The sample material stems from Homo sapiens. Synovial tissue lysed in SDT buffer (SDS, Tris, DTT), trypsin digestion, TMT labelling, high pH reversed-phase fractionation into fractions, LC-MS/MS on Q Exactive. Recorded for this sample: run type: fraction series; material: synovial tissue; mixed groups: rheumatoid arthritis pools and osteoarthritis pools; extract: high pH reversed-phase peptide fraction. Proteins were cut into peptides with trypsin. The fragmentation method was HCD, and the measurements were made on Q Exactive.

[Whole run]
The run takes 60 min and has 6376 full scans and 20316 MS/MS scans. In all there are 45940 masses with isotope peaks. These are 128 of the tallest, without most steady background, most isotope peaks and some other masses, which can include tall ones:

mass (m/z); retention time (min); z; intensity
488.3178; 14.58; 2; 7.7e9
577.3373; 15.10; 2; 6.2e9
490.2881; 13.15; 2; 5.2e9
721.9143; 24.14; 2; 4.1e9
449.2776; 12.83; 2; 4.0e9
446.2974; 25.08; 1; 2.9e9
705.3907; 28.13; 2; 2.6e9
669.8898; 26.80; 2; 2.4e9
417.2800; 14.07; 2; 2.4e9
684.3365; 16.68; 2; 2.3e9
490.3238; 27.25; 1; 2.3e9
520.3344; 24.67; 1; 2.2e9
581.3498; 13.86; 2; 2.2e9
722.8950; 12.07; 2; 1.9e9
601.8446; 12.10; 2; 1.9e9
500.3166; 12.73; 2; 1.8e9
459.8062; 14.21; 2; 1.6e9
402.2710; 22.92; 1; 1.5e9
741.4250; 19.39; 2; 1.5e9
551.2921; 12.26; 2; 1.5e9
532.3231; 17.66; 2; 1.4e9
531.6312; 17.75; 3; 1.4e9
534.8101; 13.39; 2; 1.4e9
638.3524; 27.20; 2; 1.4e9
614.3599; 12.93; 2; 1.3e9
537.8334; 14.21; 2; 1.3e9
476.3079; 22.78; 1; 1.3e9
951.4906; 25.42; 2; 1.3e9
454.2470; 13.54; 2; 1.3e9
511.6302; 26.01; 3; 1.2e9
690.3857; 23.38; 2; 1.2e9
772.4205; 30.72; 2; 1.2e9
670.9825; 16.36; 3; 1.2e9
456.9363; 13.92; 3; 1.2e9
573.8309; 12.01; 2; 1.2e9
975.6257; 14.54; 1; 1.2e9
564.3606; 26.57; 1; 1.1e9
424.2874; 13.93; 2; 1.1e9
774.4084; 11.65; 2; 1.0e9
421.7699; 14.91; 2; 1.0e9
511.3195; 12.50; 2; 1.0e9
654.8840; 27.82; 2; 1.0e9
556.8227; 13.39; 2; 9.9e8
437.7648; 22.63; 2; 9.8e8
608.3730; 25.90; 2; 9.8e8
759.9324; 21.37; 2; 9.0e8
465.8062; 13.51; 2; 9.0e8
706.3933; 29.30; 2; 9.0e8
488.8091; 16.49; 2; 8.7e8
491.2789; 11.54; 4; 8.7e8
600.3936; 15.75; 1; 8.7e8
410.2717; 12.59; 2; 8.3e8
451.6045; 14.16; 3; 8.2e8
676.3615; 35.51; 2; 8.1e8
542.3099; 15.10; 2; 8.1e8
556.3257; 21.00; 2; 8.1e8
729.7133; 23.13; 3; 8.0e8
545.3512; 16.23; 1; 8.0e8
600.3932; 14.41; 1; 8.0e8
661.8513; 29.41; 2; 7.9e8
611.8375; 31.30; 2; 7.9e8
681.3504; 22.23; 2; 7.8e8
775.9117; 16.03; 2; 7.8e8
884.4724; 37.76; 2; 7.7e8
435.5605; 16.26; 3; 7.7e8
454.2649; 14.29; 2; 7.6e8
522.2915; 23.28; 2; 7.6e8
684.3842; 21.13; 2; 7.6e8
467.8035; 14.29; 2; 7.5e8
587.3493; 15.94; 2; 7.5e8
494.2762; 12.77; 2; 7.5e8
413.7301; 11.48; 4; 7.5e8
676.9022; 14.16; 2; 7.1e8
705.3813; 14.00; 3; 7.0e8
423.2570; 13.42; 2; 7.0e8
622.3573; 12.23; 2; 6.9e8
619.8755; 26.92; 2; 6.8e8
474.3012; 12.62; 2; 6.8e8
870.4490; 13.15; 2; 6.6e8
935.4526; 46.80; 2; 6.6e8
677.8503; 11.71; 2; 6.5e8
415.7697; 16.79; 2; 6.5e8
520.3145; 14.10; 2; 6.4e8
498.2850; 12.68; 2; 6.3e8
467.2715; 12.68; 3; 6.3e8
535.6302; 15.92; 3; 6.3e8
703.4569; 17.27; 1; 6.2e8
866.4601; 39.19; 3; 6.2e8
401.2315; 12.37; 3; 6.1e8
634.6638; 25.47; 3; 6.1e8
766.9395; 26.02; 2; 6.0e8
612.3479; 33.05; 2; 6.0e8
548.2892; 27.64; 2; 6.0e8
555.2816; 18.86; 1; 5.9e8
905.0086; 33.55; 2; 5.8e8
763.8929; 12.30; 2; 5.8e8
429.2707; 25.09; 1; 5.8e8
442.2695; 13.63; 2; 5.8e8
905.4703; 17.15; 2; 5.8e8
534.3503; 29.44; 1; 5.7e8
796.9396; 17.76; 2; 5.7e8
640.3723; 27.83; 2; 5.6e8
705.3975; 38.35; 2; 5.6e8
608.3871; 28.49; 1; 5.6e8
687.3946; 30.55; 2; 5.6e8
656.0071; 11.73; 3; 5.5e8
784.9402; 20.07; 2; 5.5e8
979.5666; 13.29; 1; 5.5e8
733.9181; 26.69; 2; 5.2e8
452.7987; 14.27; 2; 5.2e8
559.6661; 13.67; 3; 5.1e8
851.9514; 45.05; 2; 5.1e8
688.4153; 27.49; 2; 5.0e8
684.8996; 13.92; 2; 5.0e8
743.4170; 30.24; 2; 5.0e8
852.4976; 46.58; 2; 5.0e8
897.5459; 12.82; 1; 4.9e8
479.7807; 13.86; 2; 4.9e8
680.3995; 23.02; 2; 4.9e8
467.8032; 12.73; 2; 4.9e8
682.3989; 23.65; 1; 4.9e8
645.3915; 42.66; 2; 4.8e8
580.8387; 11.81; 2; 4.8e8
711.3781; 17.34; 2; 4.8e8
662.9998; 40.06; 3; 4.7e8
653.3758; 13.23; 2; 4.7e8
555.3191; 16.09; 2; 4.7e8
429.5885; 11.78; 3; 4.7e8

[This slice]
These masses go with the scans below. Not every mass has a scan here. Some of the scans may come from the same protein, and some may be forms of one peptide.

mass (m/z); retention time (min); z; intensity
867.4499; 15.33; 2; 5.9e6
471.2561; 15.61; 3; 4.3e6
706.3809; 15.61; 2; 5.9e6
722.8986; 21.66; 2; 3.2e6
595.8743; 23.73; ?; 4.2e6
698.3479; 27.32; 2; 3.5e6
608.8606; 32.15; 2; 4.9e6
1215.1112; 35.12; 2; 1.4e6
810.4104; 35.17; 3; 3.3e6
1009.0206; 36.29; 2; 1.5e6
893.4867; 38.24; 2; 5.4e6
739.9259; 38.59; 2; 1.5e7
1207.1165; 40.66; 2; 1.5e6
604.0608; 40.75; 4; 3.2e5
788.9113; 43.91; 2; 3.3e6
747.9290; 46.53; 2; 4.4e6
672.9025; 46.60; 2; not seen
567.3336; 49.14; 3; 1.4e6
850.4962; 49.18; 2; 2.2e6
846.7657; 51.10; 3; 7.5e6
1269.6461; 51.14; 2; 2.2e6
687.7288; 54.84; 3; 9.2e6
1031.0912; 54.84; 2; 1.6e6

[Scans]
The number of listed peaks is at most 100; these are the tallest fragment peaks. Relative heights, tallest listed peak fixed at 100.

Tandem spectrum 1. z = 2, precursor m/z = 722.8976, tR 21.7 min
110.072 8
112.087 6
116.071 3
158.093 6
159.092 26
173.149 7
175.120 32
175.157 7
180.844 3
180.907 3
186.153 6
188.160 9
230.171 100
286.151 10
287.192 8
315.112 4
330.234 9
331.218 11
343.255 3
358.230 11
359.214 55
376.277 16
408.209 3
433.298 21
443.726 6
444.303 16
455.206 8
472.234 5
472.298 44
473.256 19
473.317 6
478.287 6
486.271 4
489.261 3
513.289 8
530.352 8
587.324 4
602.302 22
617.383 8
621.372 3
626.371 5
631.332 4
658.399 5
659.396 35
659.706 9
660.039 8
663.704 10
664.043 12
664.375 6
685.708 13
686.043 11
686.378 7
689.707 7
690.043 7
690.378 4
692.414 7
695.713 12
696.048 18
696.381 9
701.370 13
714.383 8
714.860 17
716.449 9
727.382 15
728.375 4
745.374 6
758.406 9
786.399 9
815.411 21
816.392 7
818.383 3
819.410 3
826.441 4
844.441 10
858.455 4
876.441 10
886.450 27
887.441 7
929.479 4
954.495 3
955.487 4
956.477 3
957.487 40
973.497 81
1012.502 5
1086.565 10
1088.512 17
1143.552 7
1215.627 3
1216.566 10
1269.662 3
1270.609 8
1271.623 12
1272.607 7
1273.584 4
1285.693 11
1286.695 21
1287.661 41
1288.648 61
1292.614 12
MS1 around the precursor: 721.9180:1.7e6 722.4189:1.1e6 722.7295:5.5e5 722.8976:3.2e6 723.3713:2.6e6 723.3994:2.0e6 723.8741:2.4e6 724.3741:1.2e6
Ranked matches:
#1 [TMT6plex]-ELPGC[Carbamidomethyl]PEGK[TMT6plex] [near certain]
From: SPARC-related modular calcium-binding protein 1 (SMOC1, Q9H4F8)
Ions assigned: 230.17: whole tag, 315.11: int. PGC[Carbamidomethyl], 331.22: a1, 359.21: b1, 376.28: y1, 433.30: y2, 444.30: a2, 472.30: b2, 626.37: b4, 659.40: y4, 714.38: precursor-NH3++, 758.41: a5, 786.40: b5, 819.41: y5, 876.44: y6, 955.49: y7-H2O, 956.48: y7-NH3, 973.50: y7, 1012.50: b7, 1086.57: y8
Probably mixed in: [TMT6plex]-GPEVDVSGPK[TMT6plex]/2 at m/z 721.92, with 513.29: b3, 530.35: y3, 617.38: y4, 716.45: y5, 727.38: b5

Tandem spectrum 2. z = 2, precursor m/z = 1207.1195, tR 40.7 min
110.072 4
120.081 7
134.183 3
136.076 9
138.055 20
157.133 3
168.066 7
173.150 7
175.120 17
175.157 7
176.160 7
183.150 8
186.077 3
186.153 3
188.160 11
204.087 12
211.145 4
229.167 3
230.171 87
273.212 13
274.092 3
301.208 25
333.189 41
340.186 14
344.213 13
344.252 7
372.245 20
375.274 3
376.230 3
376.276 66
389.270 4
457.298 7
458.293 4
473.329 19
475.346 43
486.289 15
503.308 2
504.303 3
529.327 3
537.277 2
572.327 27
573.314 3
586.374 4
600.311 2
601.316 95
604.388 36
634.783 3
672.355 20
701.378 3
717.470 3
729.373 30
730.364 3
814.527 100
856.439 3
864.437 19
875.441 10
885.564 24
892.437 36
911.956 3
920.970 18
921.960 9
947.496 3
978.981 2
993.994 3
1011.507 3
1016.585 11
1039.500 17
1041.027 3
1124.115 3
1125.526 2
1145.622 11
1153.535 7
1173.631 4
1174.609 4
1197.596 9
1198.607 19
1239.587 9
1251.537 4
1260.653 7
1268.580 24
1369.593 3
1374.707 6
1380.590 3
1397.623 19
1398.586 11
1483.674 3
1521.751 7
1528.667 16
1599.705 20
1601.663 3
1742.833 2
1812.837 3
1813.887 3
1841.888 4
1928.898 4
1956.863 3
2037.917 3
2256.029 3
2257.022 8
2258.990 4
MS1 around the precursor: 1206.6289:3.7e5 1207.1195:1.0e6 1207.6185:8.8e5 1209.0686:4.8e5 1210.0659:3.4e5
Ranked matches:
#1 [TMT6plex]-AANDAGYFNDEMAPIEVK[TMT6plex] [very likely]
From: 3-ketoacyl-CoA thiolase, mitochondrial (ACAA2, P42765)
Ions assigned: 120.08: imm(F), 136.08: imm(Y), 183.15: int. PI-CO, 211.15: int. PI, 230.17: whole tag, 273.21: a1, 301.21: b1, 340.19: int. PIE, 344.25: a2, 372.25: b2, 376.28: y1, 458.29: a3, 475.35: y2, 486.29: b3, 586.37: y3-H2O, 601.32: b4, 604.39: y3, 672.36: b5, 701.38: a6, 717.47: y4, 729.37: b6, 814.53: y5, 864.44: a7, 885.56: y6, 892.44: b7, 1011.51: a8, 1039.50: b8, 1153.54: b9, 1198.61: precursor-NH3++, 1251.54: b10-NH3, 1260.65: y9, 1268.58: b10, 1374.71: y10, 1380.59: b11-NH3, 1397.62: b11, 1528.67: b12, 1599.71: b13, 2037.92: b17

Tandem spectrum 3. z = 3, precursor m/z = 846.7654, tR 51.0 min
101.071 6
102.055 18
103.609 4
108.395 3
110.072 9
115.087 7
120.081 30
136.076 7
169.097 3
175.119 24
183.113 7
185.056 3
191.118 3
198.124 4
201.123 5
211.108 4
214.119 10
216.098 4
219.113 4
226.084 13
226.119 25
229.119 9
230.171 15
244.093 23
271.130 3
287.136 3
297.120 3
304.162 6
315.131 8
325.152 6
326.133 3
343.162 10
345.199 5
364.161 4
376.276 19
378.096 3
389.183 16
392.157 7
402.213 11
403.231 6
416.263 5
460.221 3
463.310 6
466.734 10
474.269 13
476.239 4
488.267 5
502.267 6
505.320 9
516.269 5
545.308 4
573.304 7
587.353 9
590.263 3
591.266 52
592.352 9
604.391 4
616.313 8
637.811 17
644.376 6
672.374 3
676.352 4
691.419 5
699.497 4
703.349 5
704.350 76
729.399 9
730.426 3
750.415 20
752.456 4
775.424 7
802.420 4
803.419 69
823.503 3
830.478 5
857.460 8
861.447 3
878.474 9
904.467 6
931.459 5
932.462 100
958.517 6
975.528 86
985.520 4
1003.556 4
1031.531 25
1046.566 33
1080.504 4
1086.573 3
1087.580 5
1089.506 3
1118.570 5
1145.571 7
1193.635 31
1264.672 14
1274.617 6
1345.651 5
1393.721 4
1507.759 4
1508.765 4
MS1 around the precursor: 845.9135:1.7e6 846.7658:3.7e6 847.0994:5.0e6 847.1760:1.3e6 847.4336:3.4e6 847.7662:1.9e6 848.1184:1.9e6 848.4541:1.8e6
Ranked matches:
#1 [TMT6plex]-DMDLVEVNEAFAPQYLAVER [near certain]
From: 3-ketoacyl-CoA thiolase, mitochondrial (ACAA2, P42765)
Ions assigned: 101.07: imm(Q), 102.06: imm(E), 120.08: imm(F), 136.08: imm(Y), 169.10: int. AP, 175.12: y1, 191.12: int. AF-CO, 198.12: int. PQ-CO, 201.12: int. DL-CO, 214.12: int. VN, 216.10: int. NE-CO, 219.11: int. AF, 226.08: int. NE-H2O, 226.12: int. PQ, 229.12: int. DL, 230.17: whole tag, 244.09: int. NE, 287.14: y2-NH3, 297.12: int. NEA-H2O, 304.16: y2, 315.13: int. NEA, 325.15: int. EVN-H2O, 343.16: int. EVN, 345.20: b1, 389.18: int. PQY, 403.23: y3, 460.22: int. APQY, 474.27: y4, 476.24: b2, 488.27: y8++, 502.27: int. PQYL, 573.30: int. PQYLA, 587.35: y5, 591.27: b3, 672.37: int. PQYLAV, 676.35: a4, 704.35: b4, 750.42: y6, 775.42: a5, 803.42: b5, 861.45: y7-NH3, 878.47: y7, 904.47: a6, 932.46: b6, 975.53: y8, 1031.53: b7, 1046.57: y9, 1145.57: b8, 1193.64: y10, 1264.67: y11, 1274.62: b9, 1345.65: b10, 1393.72: y12, 1507.76: y13, 1508.77: y13 13C

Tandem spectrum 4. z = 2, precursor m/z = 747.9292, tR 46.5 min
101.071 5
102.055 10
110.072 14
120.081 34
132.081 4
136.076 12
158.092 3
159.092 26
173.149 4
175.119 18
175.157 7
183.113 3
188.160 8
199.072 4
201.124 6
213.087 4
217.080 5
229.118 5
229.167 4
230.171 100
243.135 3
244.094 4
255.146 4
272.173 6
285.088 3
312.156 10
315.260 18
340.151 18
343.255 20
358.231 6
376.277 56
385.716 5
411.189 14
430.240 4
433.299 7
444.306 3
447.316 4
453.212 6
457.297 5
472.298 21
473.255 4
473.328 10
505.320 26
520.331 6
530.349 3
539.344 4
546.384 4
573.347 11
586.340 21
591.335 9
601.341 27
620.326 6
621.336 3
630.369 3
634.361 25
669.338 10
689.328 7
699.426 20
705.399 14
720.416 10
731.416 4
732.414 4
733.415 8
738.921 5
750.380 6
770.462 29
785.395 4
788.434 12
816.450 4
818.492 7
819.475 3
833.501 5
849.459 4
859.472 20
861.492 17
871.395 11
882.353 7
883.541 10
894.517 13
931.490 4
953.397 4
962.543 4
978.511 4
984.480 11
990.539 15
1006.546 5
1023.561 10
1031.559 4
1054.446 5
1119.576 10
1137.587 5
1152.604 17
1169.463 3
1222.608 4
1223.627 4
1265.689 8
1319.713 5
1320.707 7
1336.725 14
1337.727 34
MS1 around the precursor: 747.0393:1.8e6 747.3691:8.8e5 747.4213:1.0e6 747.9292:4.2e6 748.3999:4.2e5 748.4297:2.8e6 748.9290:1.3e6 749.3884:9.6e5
Ranked matches:
#1 [TMT6plex]-IEEFLEEK[TMT6plex] [near certain]
From: Chloride intracellular channel protein 6 (CLIC6, Q96NY7)
Ions assigned: 102.06: imm(E), 120.08: imm(F), 230.17: whole tag, 315.26: a1, 343.26: b1, 376.28: y1, 444.31: a2, 472.30: b2, 505.32: y2, 573.35: a3, 601.34: b3, 634.36: y3, 738.92: precursor-H2O++, 833.50: a5, 861.49: b5, 894.52: y5, 962.54: a6, 990.54: b6, 1023.56: y6, 1119.58: b7, 1152.60: y7

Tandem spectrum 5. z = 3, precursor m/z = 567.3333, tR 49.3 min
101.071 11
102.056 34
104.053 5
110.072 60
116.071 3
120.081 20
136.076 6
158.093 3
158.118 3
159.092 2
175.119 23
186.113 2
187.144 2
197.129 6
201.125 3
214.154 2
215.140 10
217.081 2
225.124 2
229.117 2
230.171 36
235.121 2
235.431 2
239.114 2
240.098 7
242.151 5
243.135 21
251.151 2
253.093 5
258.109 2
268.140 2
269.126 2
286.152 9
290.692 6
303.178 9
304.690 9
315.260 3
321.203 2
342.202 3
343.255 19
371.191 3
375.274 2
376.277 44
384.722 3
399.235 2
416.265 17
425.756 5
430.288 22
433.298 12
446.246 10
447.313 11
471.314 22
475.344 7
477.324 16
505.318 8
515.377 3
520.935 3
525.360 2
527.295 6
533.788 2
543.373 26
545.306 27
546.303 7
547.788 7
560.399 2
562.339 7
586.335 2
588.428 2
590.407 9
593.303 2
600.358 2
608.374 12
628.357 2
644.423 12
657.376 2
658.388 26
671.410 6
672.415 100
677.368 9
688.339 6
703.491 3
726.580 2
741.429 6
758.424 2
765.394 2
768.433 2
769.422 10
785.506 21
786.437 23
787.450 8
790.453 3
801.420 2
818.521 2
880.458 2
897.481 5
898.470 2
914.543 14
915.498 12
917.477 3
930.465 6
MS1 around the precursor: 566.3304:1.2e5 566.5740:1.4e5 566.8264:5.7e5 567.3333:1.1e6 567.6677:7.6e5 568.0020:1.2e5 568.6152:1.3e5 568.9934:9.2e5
Ranked matches:
#1 [TMT6plex]-LSLEIEQLELQR [near certain]
From: C4b-binding protein alpha chain (C4BPA, P04003)
Ions assigned: 101.07: imm(Q), 102.06: imm(E), 158.09: y1-NH3, 175.12: y1, 201.13: int. SL, 214.15: int. QL-CO, 215.14: int. LE-CO, 225.12: int. LE-H2O, 230.17: whole tag, 240.10: int. EQ-H2O, 242.15: int. QL, 243.14: int. LE, 258.11: int. EQ, 286.15: y2-NH3, 303.18: y2, 315.26: a1, 343.26: b1, 371.19: int. IEQ, 384.72: y6-H2O++, 399.24: y3-NH3, 416.27: y3, 430.29: b2, 515.38: a3, 525.36: b3-H2O, 527.30: y4-H2O, 543.37: b3, 545.31: y4, 644.42: a4, 658.39: y5, 672.42: b4, 768.43: y6-H2O, 769.42: y6-NH3, 785.51: b5, 897.48: y7-H2O, 898.47: y7-NH3, 914.54: b6, 915.50: y7

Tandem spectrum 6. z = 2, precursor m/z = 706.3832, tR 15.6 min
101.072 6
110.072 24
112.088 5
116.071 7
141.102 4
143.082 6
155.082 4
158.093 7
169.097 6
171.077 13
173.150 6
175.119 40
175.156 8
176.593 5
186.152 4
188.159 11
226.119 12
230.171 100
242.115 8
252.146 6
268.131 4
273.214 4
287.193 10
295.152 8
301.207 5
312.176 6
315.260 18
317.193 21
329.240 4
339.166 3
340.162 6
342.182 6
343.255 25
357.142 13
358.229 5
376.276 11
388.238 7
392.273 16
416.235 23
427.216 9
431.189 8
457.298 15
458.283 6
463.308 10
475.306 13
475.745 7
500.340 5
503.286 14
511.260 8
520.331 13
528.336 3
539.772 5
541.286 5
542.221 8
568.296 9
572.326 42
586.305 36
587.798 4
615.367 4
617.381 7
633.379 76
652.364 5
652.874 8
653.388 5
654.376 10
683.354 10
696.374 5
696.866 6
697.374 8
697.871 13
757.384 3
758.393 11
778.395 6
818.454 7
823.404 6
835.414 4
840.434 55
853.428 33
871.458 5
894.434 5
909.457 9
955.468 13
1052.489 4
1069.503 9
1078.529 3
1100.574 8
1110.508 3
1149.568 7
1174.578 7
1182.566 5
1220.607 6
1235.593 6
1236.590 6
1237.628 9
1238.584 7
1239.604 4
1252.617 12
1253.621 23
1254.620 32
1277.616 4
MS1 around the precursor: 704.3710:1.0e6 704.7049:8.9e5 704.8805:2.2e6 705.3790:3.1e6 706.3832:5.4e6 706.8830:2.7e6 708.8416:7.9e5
Ranked matches:
#1 [TMT6plex]-LNN[Deamidated]GEITQHR [near certain]
From: C4b-binding protein alpha chain (C4BPA, P04003)
Ions assigned: 101.07: imm(Q), 110.07: imm(H), 112.09: imm(R-NH3), 158.09: y1-NH3, 175.12: y1, 230.17: whole tag, 295.15: y2-NH3, 312.18: y2, 315.26: a1, 343.26: b1, 457.30: b2, 541.29: y4, 572.33: b3, 654.38: y5, 697.37: precursor-H2O++, 697.87: precursor-NH3++, 758.39: b5, 823.40: y7-NH3, 840.43: y7, 871.46: b6, 955.47: y8, 1052.49: y9-NH3, 1069.50: y9, 1100.57: b8, 1220.61: b9-NH3, 1237.63: b9

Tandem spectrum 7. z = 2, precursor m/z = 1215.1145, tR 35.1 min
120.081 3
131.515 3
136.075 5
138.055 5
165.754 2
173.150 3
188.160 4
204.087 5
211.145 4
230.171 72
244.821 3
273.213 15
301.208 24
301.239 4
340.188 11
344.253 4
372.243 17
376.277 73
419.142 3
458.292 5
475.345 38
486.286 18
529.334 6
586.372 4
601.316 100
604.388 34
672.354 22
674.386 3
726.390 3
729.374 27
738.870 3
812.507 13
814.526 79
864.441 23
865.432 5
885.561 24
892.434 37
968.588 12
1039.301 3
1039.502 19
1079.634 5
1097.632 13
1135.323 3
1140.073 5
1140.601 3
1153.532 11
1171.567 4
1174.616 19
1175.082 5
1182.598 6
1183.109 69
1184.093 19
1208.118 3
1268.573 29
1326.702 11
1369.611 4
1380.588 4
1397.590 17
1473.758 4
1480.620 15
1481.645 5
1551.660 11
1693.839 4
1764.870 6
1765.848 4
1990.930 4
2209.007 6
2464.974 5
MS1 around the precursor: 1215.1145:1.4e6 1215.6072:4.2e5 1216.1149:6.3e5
Relative to scan 2, this peptide measures about 15.99 Da heavier. Recurring here: scan 2's b7, b8, b10, y1, y2, y3, y5 and y6.
Ranked matches:
#1 [TMT6plex]-AANDAGYFNDEM[Oxidation]APIEVK[TMT6plex] [near certain]
From: 3-ketoacyl-CoA thiolase, mitochondrial (ACAA2, P42765)
Ions assigned: 120.08: imm(F), 136.08: imm(Y), 211.15: int. PI, 230.17: whole tag, 273.21: a1, 301.21: b1, 340.19: int. PIE, 344.25: a2, 372.24: b2, 376.28: y1, 458.29: a3, 475.35: y2, 486.29: b3, 586.37: y3-H2O, 601.32: b4, 604.39: y3, 672.35: b5, 729.37: b6, 814.53: y5, 864.44: a7, 885.56: y6, 892.43: b7, 1039.50: b8, 1183.11: precursor-CH4SO++, 1268.57: b10, 1380.59: b11-NH3

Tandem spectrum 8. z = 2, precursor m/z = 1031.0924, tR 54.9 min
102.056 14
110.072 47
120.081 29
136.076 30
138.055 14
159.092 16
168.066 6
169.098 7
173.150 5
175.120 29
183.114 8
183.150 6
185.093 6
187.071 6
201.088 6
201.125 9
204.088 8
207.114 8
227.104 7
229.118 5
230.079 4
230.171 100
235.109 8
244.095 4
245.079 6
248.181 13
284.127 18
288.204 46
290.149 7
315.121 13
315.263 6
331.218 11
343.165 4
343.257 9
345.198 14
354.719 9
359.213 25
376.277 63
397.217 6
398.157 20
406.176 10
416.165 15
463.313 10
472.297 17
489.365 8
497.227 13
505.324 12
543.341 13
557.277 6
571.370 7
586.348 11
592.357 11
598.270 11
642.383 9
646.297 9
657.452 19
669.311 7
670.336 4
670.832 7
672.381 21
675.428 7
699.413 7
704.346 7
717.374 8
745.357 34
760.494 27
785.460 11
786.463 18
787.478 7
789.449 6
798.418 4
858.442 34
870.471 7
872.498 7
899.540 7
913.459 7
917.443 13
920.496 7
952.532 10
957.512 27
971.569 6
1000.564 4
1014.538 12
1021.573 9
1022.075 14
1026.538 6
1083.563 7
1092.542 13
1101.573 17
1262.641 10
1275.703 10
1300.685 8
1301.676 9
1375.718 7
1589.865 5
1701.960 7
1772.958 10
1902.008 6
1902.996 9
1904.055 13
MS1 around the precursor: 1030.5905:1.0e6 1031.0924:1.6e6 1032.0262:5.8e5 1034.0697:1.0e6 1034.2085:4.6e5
Ranked matches:
#1 [TMT6plex]-ELAELSAELDK[TMT6plex]DLR as its M+1 isotope [near certain]
From: Vinexin (SORBS3, O60504)
Ions assigned: 102.06: imm(E), 175.12: y1, 230.17: whole tag, 288.20: y2, 331.22: a1, 359.21: b1, 472.30: b2, 543.34: b3, 672.38: b4, 760.49: y4, 785.46: b5, 786.46: b5 13C, 872.50: b6, 971.57: y6-NH3, 1021.57: precursor-H2O++, 1022.08: precursor-NH3++, 1275.70: y9, 1300.69: b10, 1701.96: y13, 1772.96: b12

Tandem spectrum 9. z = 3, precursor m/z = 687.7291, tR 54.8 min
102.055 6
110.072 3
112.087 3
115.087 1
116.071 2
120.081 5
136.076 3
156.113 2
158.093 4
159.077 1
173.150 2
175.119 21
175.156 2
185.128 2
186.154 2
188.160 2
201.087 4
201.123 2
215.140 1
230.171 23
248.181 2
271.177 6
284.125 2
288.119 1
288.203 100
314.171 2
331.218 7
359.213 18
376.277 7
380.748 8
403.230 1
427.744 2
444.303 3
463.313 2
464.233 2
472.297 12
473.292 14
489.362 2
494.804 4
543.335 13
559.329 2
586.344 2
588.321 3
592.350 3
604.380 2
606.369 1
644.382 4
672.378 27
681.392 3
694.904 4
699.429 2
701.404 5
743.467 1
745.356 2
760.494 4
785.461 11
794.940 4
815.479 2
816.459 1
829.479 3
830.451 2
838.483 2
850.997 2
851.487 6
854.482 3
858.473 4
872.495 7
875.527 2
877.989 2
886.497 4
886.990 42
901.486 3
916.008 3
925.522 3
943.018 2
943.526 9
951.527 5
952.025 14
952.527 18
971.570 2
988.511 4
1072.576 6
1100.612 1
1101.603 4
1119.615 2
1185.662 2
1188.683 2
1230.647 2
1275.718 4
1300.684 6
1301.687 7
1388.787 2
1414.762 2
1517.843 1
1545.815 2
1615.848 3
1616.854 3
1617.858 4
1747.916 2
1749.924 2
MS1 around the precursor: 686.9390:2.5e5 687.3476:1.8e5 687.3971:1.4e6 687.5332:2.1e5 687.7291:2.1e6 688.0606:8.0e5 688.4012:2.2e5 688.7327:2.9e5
Ranked matches:
#1 [TMT6plex]-ELAELSAELDK[TMT6plex]DLR as its M+1 isotope [near certain]
From: Vinexin (SORBS3, O60504)
Ions assigned: 102.06: imm(E), 112.09: imm(R-NH3), 158.09: y1-NH3, 159.08: int. SA, 175.12: y1, 185.13: int. LA, 201.09: int. AE, 201.12: int. LS, 230.17: whole tag, 271.18: y2-NH3, 288.12: int. SAE, 288.20: y2, 314.17: int. LAE, 331.22: a1, 359.21: b1, 380.75: y4++, 403.23: y3, 444.30: a2, 472.30: b2, 473.29: int. DK[TMT6plex], 494.80: y6++, 543.34: b3, 559.33: y7++, 588.32: int. DK[TMT6plex]D, 644.38: a4, 672.38: b4, 681.39: precursor-H2O+++, 694.90: y10++, 701.40: int. LDK[TMT6plex]D, 743.47: y4-NH3, 760.49: y4, 785.46: b5, 794.94: y12++, 829.48: b11++, 851.49: y13++, 854.48: b6-H2O, 872.50: b6, 875.53: y5, 877.99: b12-H2O++, 886.99: b12++, 925.52: b7-H2O, 943.53: b7, 971.57: y6-NH3, 1072.58: b8, 1100.61: y7-NH3, 1185.66: b9, 1188.68: y8, 1275.72: y9, 1300.68: b10, 1301.69: b10 13C, 1388.79: y10, 1517.84: y11

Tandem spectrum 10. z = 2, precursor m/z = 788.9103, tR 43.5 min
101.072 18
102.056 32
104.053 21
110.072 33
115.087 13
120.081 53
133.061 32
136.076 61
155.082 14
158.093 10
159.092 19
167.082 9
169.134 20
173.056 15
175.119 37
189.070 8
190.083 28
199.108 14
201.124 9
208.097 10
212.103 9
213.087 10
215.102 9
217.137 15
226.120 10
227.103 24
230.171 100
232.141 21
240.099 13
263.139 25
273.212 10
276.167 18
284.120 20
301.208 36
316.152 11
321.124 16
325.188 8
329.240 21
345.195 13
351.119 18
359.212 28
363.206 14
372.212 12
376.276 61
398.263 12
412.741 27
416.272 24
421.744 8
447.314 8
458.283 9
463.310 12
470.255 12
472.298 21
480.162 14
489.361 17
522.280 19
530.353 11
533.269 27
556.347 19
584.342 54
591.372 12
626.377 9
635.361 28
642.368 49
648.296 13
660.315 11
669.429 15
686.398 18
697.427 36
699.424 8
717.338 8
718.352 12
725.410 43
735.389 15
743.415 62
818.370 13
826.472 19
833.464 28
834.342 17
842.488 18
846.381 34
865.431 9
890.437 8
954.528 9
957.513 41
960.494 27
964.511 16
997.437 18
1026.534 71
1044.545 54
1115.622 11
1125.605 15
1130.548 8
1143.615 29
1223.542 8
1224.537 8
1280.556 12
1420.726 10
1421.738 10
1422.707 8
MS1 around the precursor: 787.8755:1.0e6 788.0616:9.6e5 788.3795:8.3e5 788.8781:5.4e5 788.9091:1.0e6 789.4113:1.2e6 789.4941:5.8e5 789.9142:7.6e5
Ranked matches:
#1 [TMT6plex]-VSPETVDSVIMGN [near certain]
From: 3-ketoacyl-CoA thiolase, mitochondrial (ACAA2, P42765)
Ions assigned: 102.06: imm(E), 104.05: imm(M), 133.06: y1, 173.06: y2-NH3, 190.08: y2, 230.17: whole tag, 316.15: int. TVD, 321.12: y3, 329.24: b1, 398.26: b2-H2O, 416.27: b2, 642.37: b4, 725.41: b5-H2O, 743.42: b5, 842.49: b6, 957.51: b7, 1026.53: b8-H2O, 1044.55: b8, 1115.62: a9, 1125.61: b9-H2O, 1143.62: b9

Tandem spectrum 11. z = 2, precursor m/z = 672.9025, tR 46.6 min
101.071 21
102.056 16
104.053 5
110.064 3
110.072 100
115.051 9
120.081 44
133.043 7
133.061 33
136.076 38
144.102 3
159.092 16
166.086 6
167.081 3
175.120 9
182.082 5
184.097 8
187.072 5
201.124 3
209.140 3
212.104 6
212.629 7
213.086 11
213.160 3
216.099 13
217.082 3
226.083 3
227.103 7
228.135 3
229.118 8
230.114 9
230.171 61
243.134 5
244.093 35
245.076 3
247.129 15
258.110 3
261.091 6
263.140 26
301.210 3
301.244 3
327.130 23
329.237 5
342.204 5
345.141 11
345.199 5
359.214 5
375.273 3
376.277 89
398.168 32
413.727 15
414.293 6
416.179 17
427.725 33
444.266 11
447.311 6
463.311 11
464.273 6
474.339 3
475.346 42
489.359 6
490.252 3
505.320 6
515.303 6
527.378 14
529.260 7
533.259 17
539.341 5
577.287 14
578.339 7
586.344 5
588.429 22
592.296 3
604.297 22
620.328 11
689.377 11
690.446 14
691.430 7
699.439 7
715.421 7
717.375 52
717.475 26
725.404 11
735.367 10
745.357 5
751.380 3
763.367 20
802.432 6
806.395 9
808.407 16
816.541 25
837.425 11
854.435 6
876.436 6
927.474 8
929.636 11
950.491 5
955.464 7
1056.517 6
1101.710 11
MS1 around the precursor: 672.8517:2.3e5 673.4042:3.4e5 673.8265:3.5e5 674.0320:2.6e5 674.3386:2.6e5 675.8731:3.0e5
Ranked matches: unknown

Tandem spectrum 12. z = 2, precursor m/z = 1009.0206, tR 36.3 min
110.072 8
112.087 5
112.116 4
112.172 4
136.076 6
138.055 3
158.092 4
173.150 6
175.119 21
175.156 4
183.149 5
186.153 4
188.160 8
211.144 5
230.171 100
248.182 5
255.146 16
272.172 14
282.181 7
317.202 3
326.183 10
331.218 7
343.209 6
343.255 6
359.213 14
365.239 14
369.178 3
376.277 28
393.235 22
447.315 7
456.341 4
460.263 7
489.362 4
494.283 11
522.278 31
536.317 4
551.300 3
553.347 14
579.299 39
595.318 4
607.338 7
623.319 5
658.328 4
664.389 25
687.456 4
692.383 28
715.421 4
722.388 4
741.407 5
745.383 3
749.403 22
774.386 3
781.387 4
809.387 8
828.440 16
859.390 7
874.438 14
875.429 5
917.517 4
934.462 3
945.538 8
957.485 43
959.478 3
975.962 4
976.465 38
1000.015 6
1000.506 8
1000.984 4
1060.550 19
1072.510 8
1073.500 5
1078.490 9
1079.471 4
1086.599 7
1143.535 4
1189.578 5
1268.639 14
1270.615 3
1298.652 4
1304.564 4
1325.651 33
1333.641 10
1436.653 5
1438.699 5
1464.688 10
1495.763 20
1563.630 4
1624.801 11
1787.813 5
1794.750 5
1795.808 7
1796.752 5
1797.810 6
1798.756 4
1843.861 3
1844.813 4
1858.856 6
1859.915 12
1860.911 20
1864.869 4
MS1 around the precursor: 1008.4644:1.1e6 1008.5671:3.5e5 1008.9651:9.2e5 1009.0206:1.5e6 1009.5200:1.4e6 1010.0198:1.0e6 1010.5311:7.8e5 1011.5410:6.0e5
Ranked matches:
#1 [TMT6plex]-YEGIGPVDESGMPIAPR [near certain]
From: Vinexin (SORBS3, O60504)
Ions assigned: 112.09: imm(R-NH3), 136.08: imm(Y), 158.09: y1-NH3, 175.12: y1, 183.15: int. PI-CO, 211.14: int. PI, 230.17: whole tag, 255.15: y2-NH3, 272.17: y2, 282.18: int. PIA, 326.18: y3-NH3, 343.21: y3, 365.24: a1, 369.18: int. GPVD, 393.24: b1, 494.28: a2, 522.28: b2, 536.32: y5-NH3, 551.30: a3, 553.35: y5, 579.30: b3, 664.39: a4, 692.38: b4, 741.41: y7, 749.40: b5, 828.44: y8, 957.49: y9, 1000.02: precursor-H2O++, 1000.51: precursor-NH3++, 1060.55: b8, 1072.51: y10, 1268.64: y12, 1325.65: y13, 1333.64: b11, 1464.69: b12, 1495.76: y15, 1624.80: y16

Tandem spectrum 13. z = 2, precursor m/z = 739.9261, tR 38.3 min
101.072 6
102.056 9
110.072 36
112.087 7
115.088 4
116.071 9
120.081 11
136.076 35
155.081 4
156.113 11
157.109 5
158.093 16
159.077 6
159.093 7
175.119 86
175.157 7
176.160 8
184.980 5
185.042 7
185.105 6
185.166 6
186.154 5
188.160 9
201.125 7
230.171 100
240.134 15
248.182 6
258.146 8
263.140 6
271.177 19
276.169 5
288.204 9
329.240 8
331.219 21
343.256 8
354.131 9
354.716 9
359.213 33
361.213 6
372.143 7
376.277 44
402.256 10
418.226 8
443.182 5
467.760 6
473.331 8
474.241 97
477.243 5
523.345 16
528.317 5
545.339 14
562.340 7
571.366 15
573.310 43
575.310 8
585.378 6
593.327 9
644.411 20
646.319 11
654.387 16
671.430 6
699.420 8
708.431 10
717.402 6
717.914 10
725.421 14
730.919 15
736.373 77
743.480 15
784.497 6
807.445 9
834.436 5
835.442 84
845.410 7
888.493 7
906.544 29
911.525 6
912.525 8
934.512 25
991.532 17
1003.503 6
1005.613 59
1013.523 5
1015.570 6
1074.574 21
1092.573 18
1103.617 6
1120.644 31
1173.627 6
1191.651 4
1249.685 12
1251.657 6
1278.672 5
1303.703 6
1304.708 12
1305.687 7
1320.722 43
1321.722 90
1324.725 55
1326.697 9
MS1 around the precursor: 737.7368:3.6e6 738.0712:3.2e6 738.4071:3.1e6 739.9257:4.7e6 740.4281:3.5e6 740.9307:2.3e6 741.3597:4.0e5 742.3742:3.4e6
Ranked matches:
#1 [TMT6plex]-EDVYVVGTVLR [near certain]
From: C4b-binding protein alpha chain (C4BPA, P04003)
Ions assigned: 102.06: imm(E), 112.09: imm(R-NH3), 136.08: imm(Y), 157.11: y1-H2O, 158.09: y1-NH3, 159.08: int. GT, 175.12: y1, 201.13: int. TV, 230.17: whole tag, 240.13: int. VGT-H2O, 258.15: int. VGT, 263.14: int. VY, 271.18: y2-NH3, 288.20: y2, 331.22: a1, 359.21: b1, 474.24: b2, 528.32: y5-NH3, 545.34: y5, 573.31: b3, 644.41: y6, 730.92: precursor-H2O++, 736.37: b4, 743.48: y7, 807.45: a5, 835.44: b5, 906.54: y8, 934.51: b6, 991.53: b7, 1005.61: y9, 1074.57: b8-H2O, 1092.57: b8, 1103.62: y10-NH3, 1120.64: y10, 1191.65: b9

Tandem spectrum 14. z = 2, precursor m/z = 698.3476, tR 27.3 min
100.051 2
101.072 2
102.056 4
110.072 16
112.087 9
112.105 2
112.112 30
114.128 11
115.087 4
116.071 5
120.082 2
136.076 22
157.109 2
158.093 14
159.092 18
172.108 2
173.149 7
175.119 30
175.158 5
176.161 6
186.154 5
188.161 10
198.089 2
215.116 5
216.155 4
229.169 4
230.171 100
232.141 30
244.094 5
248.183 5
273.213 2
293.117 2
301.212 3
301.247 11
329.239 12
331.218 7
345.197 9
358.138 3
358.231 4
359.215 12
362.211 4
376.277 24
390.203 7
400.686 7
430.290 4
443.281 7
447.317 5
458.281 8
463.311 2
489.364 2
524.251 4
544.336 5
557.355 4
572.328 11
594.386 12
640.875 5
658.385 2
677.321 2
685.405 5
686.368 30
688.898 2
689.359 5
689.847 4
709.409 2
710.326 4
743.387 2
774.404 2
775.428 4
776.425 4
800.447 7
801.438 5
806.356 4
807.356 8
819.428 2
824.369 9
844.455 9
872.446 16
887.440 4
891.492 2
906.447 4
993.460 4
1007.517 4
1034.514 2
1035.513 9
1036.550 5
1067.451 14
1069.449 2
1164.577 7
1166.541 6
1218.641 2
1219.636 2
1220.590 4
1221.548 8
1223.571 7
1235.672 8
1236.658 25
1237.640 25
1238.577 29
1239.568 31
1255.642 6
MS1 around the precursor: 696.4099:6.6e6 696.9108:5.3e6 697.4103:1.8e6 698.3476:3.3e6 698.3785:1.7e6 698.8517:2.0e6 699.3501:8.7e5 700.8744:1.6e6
Ranked matches:
#1 [TMT6plex]-VNENWYEGR [near certain]
From: Vinexin (SORBS3, O60504)
Ions assigned: 102.06: imm(E), 112.09: imm(R-NH3), 136.08: imm(Y), 157.11: y1-H2O, 158.09: y1-NH3, 159.09: imm(W), 175.12: y1, 215.12: y2-NH3, 230.17: whole tag, 232.14: y2, 301.25: a1, 329.24: b1, 358.14: int. NEN, 443.28: b2, 524.25: y4, 544.34: a3, 572.33: b3, 686.37: b4, 710.33: y5, 806.36: y6-H2O, 824.37: y6, 844.46: a5, 872.45: b5, 1007.52: a6, 1035.51: b6, 1067.45: y8

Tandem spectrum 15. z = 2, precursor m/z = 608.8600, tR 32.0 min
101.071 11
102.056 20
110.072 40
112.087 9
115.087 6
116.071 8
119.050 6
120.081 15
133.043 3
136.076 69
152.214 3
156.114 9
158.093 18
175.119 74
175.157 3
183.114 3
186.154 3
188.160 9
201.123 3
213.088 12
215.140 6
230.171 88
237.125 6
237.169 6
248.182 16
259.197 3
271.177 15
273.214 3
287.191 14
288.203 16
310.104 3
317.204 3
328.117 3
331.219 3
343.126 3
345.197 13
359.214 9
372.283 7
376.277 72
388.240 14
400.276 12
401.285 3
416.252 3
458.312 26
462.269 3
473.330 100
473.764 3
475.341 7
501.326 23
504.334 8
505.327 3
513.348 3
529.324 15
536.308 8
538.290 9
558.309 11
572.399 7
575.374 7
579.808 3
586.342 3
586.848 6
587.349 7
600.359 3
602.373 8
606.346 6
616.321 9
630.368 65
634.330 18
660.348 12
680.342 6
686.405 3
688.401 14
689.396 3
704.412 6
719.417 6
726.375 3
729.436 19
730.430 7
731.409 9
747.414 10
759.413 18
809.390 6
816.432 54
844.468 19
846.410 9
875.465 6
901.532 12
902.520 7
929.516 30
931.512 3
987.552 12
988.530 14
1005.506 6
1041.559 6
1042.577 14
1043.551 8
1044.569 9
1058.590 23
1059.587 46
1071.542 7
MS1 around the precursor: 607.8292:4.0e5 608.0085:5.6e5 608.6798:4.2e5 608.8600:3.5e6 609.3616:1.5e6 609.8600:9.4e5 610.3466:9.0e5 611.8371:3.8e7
Ranked matches:
#1 [TMT6plex]-GLETEGLLR [near certain]
From: Rho GTPase-activating protein 18 (ARHGAP18, Q8N392)
Ions assigned: 102.06: imm(E), 112.09: imm(R-NH3), 158.09: y1-NH3, 175.12: y1, 230.17: whole tag, 259.20: a1, 271.18: y2-NH3, 287.19: b1, 288.20: y2, 372.28: a2, 400.28: b2, 401.29: y3, 458.31: y4, 501.33: a3, 529.32: b3, 587.35: y5, 602.37: a4, 630.37: b4, 688.40: y6, 759.41: b5, 816.43: b6, 929.52: b7

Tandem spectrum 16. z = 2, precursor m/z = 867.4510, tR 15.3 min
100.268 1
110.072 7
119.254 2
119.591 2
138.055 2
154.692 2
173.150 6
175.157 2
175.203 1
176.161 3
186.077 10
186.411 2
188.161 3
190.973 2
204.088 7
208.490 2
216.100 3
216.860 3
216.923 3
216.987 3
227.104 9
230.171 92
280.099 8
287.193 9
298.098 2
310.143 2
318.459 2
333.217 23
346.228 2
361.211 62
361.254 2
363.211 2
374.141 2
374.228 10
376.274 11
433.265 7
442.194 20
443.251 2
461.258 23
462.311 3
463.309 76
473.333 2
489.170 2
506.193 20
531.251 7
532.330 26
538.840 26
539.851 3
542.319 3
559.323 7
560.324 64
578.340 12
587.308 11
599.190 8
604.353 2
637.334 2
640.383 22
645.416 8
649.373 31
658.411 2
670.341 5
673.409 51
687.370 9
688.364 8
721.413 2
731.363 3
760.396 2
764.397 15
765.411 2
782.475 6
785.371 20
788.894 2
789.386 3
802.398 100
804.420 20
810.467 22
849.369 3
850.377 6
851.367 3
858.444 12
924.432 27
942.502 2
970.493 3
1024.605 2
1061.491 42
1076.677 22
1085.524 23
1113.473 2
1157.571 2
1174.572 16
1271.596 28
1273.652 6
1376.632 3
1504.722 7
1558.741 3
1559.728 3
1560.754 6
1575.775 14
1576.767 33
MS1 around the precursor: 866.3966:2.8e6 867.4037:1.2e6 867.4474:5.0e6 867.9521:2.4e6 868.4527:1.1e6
Ranked matches:
#1 [TMT6plex]-GSSVIHC[Carbamidomethyl]DADSK[TMT6plex] [near certain]
From: C4b-binding protein alpha chain (C4BPA, P04003)
Ions assigned: 110.07: imm(H), 230.17: whole tag, 287.19: b1, 298.10: int. HC[Carbamidomethyl], 346.23: a2, 374.23: b2, 376.27: y1, 433.27: a3, 443.25: b3-H2O, 461.26: b3, 463.31: y2, 531.25: y7++, 532.33: a4, 542.32: b4-H2O, 560.32: b4, 578.34: y3, 637.33: y9++, 645.42: a5, 649.37: y4, 673.41: b5, 764.40: y5, 782.48: a6, 810.47: b6, 858.44: precursor-H2O++, 924.43: y6, 942.50: a7, 970.49: b7, 1061.49: y7, 1085.52: b8, 1174.57: y8, 1271.60: b10, 1273.65: y9

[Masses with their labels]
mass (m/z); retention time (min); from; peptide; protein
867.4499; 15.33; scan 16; [TMT6plex]-GSSVIHC[Carbamidomethyl]DADSK[TMT6plex]; C4BPA
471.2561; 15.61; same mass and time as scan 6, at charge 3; [TMT6plex]-LNN[Deamidated]GEITQHR; C4BPA
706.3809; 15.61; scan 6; [TMT6plex]-LNN[Deamidated]GEITQHR; C4BPA
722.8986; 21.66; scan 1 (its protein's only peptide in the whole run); [TMT6plex]-ELPGC[Carbamidomethyl]PEGK[TMT6plex]; SMOC1 (rests on one peptide)
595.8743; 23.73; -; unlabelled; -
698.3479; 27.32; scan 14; [TMT6plex]-VNENWYEGR; SORBS3
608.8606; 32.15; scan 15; [TMT6plex]-GLETEGLLR; ARHGAP18
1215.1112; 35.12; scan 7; [TMT6plex]-AANDAGYFNDEM[Oxidation]APIEVK[TMT6plex]; ACAA2
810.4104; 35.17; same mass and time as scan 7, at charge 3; [TMT6plex]-AANDAGYFNDEM[Oxidation]APIEVK[TMT6plex]; ACAA2
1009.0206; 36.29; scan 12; [TMT6plex]-YEGIGPVDESGMPIAPR; SORBS3
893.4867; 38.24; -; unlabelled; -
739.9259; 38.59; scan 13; [TMT6plex]-EDVYVVGTVLR; C4BPA
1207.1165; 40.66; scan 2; [TMT6plex]-AANDAGYFNDEMAPIEVK[TMT6plex]; ACAA2
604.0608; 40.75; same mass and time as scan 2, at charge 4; [TMT6plex]-AANDAGYFNDEMAPIEVK[TMT6plex]; ACAA2
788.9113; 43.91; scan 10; [TMT6plex]-VSPETVDSVIMGN; ACAA2
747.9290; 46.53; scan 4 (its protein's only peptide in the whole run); [TMT6plex]-IEEFLEEK[TMT6plex]; CLIC6 (rests on one peptide)
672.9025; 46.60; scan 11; unlabelled; -
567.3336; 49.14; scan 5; [TMT6plex]-LSLEIEQLELQR; C4BPA
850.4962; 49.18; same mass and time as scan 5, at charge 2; [TMT6plex]-LSLEIEQLELQR; C4BPA
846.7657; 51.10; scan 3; [TMT6plex]-DMDLVEVNEAFAPQYLAVER; ACAA2
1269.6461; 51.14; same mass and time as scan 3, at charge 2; [TMT6plex]-DMDLVEVNEAFAPQYLAVER; ACAA2
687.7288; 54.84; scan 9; [TMT6plex]-ELAELSAELDK[TMT6plex]DLR as its M+1 isotope; SORBS3
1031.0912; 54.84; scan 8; [TMT6plex]-ELAELSAELDK[TMT6plex]DLR as its M+1 isotope; SORBS3

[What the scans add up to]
- Scans 2, 3, 7 and 10: 3 peptides of 3-ketoacyl-CoA thiolase, mitochondrial (ACAA2, P42765). These scans cover residues 46-58, 192-209 and 313-332 of its 397 residues.
- Scans 5, 6, 13 and 16: 4 peptides of C4b-binding protein alpha chain (C4BPA, P04003). These scans cover residues 275-286, 319-329, 370-379 and 574-585 of its 597 residues.
- Scans 8, 9, 12 and 14: 3 peptides of Vinexin (SORBS3, O60504). These scans cover residues 121-137, 278-291 and 487-495 of its 671 residues.